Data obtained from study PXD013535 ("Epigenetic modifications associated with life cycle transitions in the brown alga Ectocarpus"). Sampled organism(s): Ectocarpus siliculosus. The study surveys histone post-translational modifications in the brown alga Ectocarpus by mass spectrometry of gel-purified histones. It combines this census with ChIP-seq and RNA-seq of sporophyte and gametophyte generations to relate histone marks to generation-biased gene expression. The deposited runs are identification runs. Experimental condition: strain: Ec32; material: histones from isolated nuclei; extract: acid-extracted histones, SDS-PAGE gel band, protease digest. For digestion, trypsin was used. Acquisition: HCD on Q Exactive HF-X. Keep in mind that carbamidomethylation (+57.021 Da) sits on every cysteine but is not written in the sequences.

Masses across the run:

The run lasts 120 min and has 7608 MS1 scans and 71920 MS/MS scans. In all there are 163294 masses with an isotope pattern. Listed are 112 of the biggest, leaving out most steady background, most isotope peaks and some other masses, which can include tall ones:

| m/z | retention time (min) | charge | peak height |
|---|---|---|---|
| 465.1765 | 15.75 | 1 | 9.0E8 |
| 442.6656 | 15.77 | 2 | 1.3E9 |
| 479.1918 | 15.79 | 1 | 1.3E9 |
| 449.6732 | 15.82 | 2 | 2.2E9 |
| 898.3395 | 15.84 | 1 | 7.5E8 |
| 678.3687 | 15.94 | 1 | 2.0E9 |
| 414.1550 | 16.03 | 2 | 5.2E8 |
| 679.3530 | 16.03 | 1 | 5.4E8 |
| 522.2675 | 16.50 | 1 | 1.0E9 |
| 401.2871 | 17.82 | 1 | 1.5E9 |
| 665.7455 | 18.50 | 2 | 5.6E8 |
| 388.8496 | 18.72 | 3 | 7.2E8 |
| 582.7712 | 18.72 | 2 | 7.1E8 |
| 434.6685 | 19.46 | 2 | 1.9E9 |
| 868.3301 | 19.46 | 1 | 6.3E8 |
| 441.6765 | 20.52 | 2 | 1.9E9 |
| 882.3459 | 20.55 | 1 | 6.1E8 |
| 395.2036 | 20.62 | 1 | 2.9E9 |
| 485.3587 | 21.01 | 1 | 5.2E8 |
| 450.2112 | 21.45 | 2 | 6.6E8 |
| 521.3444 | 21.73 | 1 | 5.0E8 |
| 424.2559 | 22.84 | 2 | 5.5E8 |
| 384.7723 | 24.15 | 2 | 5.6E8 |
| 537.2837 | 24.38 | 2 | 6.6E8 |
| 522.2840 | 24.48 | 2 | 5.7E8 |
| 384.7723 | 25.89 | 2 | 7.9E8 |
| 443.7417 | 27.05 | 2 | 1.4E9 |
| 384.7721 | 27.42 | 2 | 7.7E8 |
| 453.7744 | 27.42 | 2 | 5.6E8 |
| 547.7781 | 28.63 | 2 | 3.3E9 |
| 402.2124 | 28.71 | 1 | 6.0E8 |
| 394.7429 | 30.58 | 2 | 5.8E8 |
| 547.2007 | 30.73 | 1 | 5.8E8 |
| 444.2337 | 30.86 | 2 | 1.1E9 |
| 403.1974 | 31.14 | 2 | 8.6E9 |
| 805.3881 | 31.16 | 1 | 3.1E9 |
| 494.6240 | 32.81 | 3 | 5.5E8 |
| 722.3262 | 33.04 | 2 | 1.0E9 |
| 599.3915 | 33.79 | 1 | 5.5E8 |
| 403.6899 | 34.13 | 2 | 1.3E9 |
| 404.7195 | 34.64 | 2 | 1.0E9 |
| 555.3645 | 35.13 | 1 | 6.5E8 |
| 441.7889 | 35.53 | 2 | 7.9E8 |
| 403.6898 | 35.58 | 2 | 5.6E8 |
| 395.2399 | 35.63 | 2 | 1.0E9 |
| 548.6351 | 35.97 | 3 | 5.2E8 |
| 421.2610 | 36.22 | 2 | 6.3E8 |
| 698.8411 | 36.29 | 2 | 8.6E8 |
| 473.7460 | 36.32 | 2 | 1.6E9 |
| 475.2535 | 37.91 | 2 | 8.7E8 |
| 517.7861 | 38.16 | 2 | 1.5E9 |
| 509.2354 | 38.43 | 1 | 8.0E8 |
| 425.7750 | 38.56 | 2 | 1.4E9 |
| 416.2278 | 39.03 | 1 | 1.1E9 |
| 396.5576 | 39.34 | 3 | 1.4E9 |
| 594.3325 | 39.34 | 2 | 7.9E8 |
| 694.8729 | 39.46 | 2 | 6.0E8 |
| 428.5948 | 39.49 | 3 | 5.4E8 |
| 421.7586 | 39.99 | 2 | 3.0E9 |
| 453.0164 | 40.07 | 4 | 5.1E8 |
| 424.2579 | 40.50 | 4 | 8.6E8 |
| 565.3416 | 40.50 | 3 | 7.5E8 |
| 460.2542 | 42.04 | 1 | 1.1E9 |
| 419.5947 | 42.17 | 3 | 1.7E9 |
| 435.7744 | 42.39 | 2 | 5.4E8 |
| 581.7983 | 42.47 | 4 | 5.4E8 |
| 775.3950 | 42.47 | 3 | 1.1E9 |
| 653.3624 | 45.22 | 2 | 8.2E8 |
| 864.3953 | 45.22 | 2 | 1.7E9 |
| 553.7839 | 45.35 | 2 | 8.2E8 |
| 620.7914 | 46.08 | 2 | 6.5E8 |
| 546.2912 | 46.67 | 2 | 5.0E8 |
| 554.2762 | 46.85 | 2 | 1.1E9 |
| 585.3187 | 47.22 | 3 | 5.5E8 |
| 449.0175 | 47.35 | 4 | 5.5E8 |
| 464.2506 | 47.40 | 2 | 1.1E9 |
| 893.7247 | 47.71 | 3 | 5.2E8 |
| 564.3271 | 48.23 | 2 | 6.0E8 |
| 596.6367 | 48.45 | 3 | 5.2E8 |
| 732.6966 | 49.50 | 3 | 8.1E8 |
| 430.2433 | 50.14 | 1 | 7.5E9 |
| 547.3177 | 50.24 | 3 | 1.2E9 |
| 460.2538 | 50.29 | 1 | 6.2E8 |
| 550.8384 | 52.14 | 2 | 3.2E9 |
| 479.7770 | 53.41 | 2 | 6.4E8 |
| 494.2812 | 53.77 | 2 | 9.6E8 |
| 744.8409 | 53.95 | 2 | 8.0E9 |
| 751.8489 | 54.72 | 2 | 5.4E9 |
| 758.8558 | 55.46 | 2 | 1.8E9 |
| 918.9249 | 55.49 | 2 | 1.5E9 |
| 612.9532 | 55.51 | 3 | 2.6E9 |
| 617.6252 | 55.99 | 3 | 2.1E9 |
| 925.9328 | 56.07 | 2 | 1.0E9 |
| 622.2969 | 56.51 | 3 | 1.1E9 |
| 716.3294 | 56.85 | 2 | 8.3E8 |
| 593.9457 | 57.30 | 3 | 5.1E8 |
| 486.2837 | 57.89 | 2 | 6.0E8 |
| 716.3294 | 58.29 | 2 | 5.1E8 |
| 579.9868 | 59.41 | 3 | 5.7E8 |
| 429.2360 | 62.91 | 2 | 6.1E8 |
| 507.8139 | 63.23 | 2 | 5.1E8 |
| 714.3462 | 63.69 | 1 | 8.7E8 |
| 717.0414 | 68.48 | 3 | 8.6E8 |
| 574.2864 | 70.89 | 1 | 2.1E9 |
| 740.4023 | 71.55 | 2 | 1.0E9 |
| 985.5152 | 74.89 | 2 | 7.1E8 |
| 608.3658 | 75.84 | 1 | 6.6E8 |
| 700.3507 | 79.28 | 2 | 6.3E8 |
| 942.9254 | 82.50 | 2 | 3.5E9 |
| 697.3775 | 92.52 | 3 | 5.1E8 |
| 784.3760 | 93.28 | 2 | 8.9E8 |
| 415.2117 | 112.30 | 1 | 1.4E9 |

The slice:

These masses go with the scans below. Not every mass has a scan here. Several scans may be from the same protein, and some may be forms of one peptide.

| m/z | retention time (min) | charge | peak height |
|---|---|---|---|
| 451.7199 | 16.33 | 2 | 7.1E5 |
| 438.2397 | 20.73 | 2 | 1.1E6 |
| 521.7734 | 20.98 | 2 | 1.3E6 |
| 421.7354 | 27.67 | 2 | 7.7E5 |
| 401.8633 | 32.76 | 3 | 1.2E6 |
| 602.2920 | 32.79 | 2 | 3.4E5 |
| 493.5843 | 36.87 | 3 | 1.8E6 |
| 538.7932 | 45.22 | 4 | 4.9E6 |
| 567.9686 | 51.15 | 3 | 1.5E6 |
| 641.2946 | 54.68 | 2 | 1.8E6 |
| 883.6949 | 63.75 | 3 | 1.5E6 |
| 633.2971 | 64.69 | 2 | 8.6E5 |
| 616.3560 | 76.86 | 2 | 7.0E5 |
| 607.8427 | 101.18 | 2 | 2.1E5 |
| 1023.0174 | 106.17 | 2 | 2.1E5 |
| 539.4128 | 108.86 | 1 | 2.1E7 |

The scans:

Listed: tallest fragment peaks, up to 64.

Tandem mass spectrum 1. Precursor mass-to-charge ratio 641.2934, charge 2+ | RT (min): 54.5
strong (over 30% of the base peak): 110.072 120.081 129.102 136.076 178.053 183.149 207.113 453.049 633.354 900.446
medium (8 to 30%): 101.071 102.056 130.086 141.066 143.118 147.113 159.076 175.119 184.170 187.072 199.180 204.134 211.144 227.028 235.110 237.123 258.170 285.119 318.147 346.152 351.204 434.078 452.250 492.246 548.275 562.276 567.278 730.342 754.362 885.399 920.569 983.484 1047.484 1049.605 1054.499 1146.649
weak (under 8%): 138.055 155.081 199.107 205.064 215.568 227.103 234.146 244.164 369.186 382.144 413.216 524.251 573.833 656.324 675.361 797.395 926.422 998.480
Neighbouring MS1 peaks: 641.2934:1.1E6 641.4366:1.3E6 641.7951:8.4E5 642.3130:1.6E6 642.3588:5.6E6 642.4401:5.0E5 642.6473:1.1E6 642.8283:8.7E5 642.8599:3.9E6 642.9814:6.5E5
Likeliest peptide: YAM[+15.9949]GLYDTFGK
Estimated confidence: 99%
Could also be: none in contention
From: Sar1A, Ras superfamily GTPase (Sar1A, D7FXN4)
What each peak is:
imm. F: 120.081
y1-H2O: 129.102
y1-NH3: 130.086
imm. Y: 136.076
y1: 147.113
y2: 204.134
a2: 207.113
b2: 235.110
b3-CH4SO: 318.147
y3: 351.204
b3: 382.144
y7-H2O(2+): 413.216
y4: 452.250
y9-CH4SO(2+): 492.246
y9(2+): 524.251
y5: 567.278
y6: 730.342
y8: 900.446
y9-CH4SO: 983.484
y9: 1047.484

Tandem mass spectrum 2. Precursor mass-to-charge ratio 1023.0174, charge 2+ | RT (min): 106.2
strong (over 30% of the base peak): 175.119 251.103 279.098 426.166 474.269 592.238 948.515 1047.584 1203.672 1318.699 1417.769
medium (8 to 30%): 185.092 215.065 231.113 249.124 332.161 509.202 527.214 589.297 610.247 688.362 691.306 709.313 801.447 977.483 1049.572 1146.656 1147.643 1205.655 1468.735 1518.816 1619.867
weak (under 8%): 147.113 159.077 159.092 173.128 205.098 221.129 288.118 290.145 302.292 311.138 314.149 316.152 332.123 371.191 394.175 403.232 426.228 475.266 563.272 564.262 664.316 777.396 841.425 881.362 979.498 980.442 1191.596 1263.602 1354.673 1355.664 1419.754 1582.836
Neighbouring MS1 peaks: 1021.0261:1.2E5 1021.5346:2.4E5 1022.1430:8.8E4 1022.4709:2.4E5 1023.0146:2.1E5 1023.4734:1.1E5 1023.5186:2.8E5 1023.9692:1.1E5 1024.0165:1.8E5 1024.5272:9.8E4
Likeliest peptide: DYFTTVDGVVFLVDALDR
Estimated confidence: 99%
Could also be: none in contention
From: Sar1A, Ras superfamily GTPase (Sar1A, D7FXN4)
What each peak is:
y1: 175.119
internal FT-CO: 221.129
internal FT-H2O: 231.113
internal FT: 249.124
a2: 251.103
b2: 279.098
y2: 290.145
internal YF: 311.138
internal TVD: 316.152
internal VDGV: 371.191
y3: 403.232
b3: 426.166
y4: 474.269
b4-H2O: 509.202
b4: 527.214
y5: 589.297
b5-H2O: 610.247
y6: 688.362
b6-H2O: 709.313
y7: 801.447
b8-H2O: 881.362
y8: 948.515
b9-H2O: 980.442
y9: 1047.584
y10: 1146.656
y11: 1203.672
y12: 1318.699
y13: 1417.769
y14: 1518.816
y15: 1619.867

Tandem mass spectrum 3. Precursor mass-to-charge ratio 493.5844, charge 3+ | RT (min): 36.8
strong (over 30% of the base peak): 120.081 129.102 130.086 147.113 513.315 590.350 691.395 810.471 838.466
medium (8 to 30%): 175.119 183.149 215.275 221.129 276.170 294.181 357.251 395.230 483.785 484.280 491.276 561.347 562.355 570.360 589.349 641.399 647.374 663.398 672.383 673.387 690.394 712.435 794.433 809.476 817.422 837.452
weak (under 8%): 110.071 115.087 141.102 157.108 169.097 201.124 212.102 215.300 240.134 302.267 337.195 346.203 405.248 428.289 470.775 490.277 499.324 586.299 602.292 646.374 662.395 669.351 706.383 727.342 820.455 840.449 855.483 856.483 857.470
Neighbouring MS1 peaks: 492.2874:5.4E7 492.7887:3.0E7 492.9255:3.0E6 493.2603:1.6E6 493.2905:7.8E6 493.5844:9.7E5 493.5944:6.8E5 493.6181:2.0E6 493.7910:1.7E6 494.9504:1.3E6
Likeliest peptide: FKTFDLGGHETAR
Estimated confidence: 90%
Could also be: none in contention
From: Sar1A, Ras superfamily GTPase (Sar1A, D7FXN4)
What each peak is:
imm. H: 110.071
imm. F: 120.081
y1-H2O: 157.108
y1: 175.119
b2: 276.170
y11(2+): 602.292
y7: 727.342
Probable co-eluting peptide: RLYGVTFK, 2+, precursor 492.29. Ions: y1 147.113, y2 294.181, y3 395.230, b4 490.277, b5 589.349, b6 690.394

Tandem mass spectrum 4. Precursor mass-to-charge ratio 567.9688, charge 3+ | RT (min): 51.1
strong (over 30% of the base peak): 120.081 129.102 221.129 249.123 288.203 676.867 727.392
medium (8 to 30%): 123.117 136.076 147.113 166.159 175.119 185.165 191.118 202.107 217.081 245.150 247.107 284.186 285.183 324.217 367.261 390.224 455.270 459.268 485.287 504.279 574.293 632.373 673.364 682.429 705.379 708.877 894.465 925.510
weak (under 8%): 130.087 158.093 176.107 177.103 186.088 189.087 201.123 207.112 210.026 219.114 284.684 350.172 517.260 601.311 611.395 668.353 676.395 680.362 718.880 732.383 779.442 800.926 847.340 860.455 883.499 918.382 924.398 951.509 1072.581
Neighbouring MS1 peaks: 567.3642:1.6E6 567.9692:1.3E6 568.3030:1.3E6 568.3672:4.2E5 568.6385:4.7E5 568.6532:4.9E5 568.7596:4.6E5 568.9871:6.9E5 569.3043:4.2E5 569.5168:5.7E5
Likeliest peptide: TFTPSREPLVDNLGR
Estimated confidence: 99%
Could also be: none in contention
From: 30S ribosomal protein S9 (Esi_0251_0005, D7FTJ8)
What each peak is:
imm. F: 120.081
y1-NH3: 158.093
y1: 175.119
a2: 221.129
b2: 249.123
b3: 350.172
y4: 459.268
y5: 574.293
y12-NH3(2+): 668.353
y6: 673.364
y12(2+): 676.867
y13-NH3(2+): 718.880
y13(2+): 727.392
y14(2+): 800.926
y8: 883.499

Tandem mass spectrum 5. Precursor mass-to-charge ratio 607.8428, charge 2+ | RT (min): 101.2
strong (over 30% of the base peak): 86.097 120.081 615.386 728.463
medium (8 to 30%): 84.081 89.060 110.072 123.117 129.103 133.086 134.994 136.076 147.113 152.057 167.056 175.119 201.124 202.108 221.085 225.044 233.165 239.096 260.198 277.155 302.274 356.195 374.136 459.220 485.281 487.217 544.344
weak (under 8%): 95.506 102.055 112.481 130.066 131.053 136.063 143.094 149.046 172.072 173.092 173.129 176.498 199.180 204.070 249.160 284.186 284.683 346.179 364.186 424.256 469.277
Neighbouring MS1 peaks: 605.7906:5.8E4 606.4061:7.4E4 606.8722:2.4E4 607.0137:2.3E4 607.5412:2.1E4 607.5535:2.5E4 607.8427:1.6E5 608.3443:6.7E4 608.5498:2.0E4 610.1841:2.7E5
Likeliest peptide: [-17.0265]-QDFILAGNLLK
Estimated confidence: 99%
Could also be: none in contention
From: PH domain-containing protein (Esi_0073_0114, D7G6C9)
What each peak is:
imm. K-NH3: 84.081
imm. L/I: 86.097
imm. F: 120.081
y1-H2O: 129.103
y1: 147.113
internal GN: 172.072
y2: 260.198
internal LAGN: 356.195
b3: 374.136
b4: 487.217
y5: 544.344
y6: 615.386
y7: 728.463

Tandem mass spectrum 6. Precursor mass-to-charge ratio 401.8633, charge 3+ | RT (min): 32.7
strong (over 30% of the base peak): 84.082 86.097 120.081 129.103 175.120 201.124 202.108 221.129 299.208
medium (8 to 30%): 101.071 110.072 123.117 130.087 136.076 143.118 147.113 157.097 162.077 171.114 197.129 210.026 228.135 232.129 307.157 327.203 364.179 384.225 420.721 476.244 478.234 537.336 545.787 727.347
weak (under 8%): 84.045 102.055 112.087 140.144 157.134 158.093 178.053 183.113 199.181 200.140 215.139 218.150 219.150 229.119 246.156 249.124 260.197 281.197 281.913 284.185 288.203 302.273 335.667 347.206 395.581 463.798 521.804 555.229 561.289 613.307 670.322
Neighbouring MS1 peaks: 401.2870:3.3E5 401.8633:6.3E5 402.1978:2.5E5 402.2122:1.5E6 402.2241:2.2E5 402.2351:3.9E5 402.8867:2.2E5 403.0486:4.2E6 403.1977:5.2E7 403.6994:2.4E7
Likeliest peptide: TFDLGGHETAR
Estimated confidence: 99%
Could also be: none in contention
From: Sar1A, Ras superfamily GTPase (Sar1A, D7FXN4)
What each peak is:
imm. E-H2O: 84.045
imm. L/I: 86.097
imm. E: 102.055
imm. H: 110.072
imm. R-NH3: 112.087
imm. F: 120.081
y1-NH3: 158.093
y1: 175.120
a2: 221.129
internal LGG: 228.135
y2: 246.156
b2: 249.124
y5(2+): 307.157
y6(2+): 335.667
y3: 347.206
y7(2+): 364.179
y8(2+): 420.721
y4: 476.244
y9(2+): 478.234
y5: 613.307
y6: 670.322
y7: 727.347

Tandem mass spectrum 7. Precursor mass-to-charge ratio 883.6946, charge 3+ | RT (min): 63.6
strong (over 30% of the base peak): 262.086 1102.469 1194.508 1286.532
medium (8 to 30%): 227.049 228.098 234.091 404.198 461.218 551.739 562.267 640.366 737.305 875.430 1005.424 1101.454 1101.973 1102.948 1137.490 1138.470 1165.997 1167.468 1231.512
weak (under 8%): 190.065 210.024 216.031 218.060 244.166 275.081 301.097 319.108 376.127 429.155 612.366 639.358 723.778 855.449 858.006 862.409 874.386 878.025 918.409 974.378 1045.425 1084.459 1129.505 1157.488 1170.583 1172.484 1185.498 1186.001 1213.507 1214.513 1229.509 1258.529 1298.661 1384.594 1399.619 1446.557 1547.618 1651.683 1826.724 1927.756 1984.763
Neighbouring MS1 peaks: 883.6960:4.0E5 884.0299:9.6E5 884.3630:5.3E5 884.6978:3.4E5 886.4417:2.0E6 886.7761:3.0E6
Likeliest peptide: unidentified

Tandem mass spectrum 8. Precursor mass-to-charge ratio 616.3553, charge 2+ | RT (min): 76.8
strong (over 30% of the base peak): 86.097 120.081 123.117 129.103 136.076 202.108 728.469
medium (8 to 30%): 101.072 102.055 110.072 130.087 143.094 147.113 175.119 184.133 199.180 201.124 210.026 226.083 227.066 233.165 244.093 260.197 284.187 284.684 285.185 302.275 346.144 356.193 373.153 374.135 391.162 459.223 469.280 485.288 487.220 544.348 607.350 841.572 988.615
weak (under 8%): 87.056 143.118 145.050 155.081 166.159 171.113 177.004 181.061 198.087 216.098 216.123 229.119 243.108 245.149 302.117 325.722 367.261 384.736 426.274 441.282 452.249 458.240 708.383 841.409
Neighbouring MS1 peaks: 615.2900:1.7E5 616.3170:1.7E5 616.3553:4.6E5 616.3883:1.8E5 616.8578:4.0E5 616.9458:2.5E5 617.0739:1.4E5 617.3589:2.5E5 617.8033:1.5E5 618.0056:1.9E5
Against scan 5, the neutral mass is about 17.03 Da heavier. Recurring here: that scan's y1, y2, y5 and y7. Shifted by that mass: scan 5's b3 to 391.162.
Likeliest peptide: QDFILAGNLLK
Estimated confidence: 99%
Could also be: none in contention
From: PH domain-containing protein (Esi_0073_0114, D7G6C9)
What each peak is:
imm. L/I: 86.097
imm. N: 87.056
a1: 101.072
imm. F: 120.081
y1-H2O: 129.103
y1-NH3: 130.087
y1: 147.113
a2: 216.098
b2-H2O: 226.083
b2-NH3: 227.066
internal AGN: 243.108
b2: 244.093
y2: 260.197
internal LAGN: 356.193
b3-H2O: 373.153
b3-NH3: 374.135
b3: 391.162
b4-NH3: 487.220
y5: 544.348
p-H2O(2+): 607.350
y7: 728.469
y9: 988.615

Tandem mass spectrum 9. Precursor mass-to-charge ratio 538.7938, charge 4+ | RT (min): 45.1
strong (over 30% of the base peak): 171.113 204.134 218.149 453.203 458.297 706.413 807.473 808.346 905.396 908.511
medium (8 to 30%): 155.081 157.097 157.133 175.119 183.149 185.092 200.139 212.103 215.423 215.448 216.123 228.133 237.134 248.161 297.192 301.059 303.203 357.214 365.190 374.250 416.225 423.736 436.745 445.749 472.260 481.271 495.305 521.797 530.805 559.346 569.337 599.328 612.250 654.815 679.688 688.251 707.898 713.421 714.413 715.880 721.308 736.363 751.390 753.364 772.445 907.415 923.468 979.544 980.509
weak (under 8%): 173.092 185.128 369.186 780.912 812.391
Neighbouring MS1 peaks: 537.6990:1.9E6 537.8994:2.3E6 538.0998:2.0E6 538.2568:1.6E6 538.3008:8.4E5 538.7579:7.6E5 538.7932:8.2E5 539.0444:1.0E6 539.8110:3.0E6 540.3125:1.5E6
Likeliest peptide: VQVHQPTLHPNQDELIVGK
Estimated confidence: 90%
Could also be: none in contention
From: Sar1A, Ras superfamily GTPase (Sar1A, D7FXN4)
What each peak is:
a2: 200.139
y2: 204.134
b2: 228.133
y3: 303.203
y14(2+): 780.912
b14(2+): 812.391

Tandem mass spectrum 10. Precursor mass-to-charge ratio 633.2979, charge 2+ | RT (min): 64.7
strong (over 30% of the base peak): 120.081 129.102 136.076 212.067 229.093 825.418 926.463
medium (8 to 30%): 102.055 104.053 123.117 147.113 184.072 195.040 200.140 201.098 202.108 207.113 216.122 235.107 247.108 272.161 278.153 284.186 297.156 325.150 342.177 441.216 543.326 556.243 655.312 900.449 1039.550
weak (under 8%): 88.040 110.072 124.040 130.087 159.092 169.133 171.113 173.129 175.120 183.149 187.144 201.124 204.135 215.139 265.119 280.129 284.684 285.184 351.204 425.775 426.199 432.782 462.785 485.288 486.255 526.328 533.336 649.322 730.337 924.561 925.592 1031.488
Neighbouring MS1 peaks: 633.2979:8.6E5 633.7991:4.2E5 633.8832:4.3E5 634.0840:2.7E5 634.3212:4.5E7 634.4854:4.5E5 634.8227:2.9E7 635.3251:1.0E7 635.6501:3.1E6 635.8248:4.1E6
Relative to scan 1, this peptide measures about 15.99 Da lighter. The peaks in common include scan 1's b2, y1, y2, y3, y6 and y8. Shifted by that mass: scan 1's y9 to 1031.488.
Likeliest peptide: YAMGLYDTFGK
Estimated confidence: 99%
Could also be: none in contention
From: Sar1A, Ras superfamily GTPase (Sar1A, D7FXN4)
What each peak is:
imm. D: 88.040
imm. M: 104.053
imm. F: 120.081
y1-H2O: 129.102
y1-NH3: 130.087
imm. Y: 136.076
y1: 147.113
y2: 204.135
a2: 207.113
b2: 235.107
y3: 351.204
y6: 730.337
y7-H2O: 825.418
y8: 900.449
y9: 1031.488

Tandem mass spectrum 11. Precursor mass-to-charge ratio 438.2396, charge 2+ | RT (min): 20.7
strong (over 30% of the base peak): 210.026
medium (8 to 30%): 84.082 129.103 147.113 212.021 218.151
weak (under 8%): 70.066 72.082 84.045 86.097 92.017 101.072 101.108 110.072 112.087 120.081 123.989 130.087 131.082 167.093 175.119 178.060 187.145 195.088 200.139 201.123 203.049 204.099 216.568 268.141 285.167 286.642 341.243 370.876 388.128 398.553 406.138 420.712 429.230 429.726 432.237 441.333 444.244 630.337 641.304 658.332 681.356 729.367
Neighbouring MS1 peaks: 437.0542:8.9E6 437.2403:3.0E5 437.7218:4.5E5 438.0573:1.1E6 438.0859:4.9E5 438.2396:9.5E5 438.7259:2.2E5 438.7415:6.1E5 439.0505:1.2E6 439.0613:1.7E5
Likeliest peptide: QRFPEAK
Estimated confidence: 99%
Could also be: none in contention
From: Sar1A, Ras superfamily GTPase (Sar1A, D7FXN4)
What each peak is:
imm. P: 70.066
imm. E-H2O: 84.045
imm. K-NH3: 84.082
a1: 101.072
imm. K: 101.108
imm. R-NH3: 112.087
imm. F: 120.081
y1-H2O: 129.103
y1-NH3: 130.087
y1: 147.113
y2-H2O: 200.139
y2-NH3: 201.123
y2: 218.151
b2-NH3: 268.141
b2: 285.167
p-NH3(2+): 429.726
b3: 432.237
y4: 444.244
a5: 630.337
b5-NH3: 641.304
b5: 658.332
b6: 729.367

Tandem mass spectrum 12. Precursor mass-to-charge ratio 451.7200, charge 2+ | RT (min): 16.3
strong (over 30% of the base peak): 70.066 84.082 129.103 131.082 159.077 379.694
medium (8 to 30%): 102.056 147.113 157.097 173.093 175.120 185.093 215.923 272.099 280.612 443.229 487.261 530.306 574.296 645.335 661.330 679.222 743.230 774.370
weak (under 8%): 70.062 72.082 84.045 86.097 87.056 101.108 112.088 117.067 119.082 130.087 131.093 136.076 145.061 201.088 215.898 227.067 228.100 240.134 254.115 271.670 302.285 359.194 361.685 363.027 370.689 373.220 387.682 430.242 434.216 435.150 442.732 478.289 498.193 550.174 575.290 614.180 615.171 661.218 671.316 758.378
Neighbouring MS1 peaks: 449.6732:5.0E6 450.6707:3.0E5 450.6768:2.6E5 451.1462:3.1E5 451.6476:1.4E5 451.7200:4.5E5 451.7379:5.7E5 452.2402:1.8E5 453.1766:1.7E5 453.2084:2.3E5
Likeliest peptide: GSPSSGGPTR
Estimated confidence: 99%
Could also be: none in contention
From: PH domain-containing protein (Esi_0073_0114, D7G6C9)
What each peak is:
imm. P: 70.066
imm. R-NH3: 112.088
a2: 117.067
b2: 145.061
y1: 175.120
y8-H2O(2+): 370.689
y3: 373.220
y8(2+): 379.694
y4: 430.242
y5: 487.261
y6: 574.296
y7: 661.330
y8: 758.378

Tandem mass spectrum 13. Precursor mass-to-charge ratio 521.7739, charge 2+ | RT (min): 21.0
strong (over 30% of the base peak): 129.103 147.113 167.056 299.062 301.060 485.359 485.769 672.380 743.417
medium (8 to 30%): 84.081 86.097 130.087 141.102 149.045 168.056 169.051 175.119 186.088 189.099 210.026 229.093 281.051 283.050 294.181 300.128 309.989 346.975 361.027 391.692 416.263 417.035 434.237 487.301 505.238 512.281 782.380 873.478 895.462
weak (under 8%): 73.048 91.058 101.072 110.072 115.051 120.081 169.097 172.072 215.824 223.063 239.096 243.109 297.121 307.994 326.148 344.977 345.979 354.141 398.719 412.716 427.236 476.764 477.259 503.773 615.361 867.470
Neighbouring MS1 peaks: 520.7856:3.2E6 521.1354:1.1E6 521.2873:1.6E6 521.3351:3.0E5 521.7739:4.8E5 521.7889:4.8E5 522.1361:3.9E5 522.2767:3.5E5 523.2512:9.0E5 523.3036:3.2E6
Likeliest peptide: GGGQAGQAGAIR
Estimated confidence: 99%
Could also be: none in contention
From: 30S ribosomal protein S9 (Esi_0251_0005, D7FTJ8)
What each peak is:
imm. L/I: 86.097
imm. Q: 101.072
b2: 115.051
b3: 172.072
y1: 175.119
b4: 300.128
b5-NH3: 354.141
y4: 416.263
y5: 487.301
y6: 615.361
y7: 672.380
y8: 743.417

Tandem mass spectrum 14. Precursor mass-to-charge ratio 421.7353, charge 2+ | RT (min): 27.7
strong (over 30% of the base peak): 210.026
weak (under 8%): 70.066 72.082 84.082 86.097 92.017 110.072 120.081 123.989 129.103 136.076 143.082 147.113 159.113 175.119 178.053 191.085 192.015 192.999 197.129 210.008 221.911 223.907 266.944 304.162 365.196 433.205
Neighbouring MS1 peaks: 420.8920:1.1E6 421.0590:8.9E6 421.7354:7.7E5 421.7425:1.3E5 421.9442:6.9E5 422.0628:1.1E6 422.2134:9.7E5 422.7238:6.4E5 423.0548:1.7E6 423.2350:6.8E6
Likeliest peptide: LGNFHVR
Estimated confidence: 90%
Could also be: none in contention
From: 30S ribosomal protein S9 (Esi_0251_0005, D7FTJ8)
What each peak is:
imm. V: 72.082
imm. L/I: 86.097
imm. H: 110.072
imm. F: 120.081
y1: 175.119
y6(2+): 365.196

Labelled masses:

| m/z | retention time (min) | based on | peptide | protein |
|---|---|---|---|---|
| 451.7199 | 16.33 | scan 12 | GSPSSGGPTR | PH domain-containing protein (D7G6C9) |
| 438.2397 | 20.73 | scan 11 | QRFPEAK | Sar1A |
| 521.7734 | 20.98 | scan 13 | GGGQAGQAGAIR | 30S ribosomal protein S9 (D7FTJ8) |
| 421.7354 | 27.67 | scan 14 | LGNFHVR | 30S ribosomal protein S9 (D7FTJ8) |
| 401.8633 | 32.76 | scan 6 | TFDLGGHETAR | Sar1A |
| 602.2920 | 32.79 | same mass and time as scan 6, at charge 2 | TFDLGGHETAR | Sar1A |
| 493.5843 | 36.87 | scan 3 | FKTFDLGGHETAR | Sar1A |
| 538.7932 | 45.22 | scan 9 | VQVHQPTLHPNQDELIVGK | Sar1A |
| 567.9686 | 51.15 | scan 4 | TFTPSREPLVDNLGR | 30S ribosomal protein S9 (D7FTJ8) |
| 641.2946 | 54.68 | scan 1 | YAM[+15.9949]GLYDTFGK | Sar1A |
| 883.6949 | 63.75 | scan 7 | not assigned | - |
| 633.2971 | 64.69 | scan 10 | YAMGLYDTFGK | Sar1A |
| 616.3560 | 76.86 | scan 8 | QDFILAGNLLK | PH domain-containing protein (D7G6C9) |
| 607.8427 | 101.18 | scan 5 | [-17.0265]-QDFILAGNLLK | PH domain-containing protein (D7G6C9) |
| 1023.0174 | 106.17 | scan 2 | DYFTTVDGVVFLVDALDR | Sar1A |
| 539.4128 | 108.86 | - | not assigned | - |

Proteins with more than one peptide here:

- Scans 1, 2, 3, 6, 9, 10 and 11: 6 peptides of Sar1A, Ras superfamily GTPase (Sar1A, D7FXN4). These scans cover residues 45-63, 66-78, 83-107 and 144-154 of its 191 residues.
- Scans 4, 13 and 14: 3 peptides of 30S ribosomal protein S9 (Esi_0251_0005, D7FTJ8). These scans cover residues 175-189, 245-251 and 256-267 of its 317 residues.
- Scans 5, 8 and 12: 2 peptides of PH domain-containing protein (Esi_0073_0114, D7G6C9). These scans cover residues 26-36 and 139-148 of its 584 residues.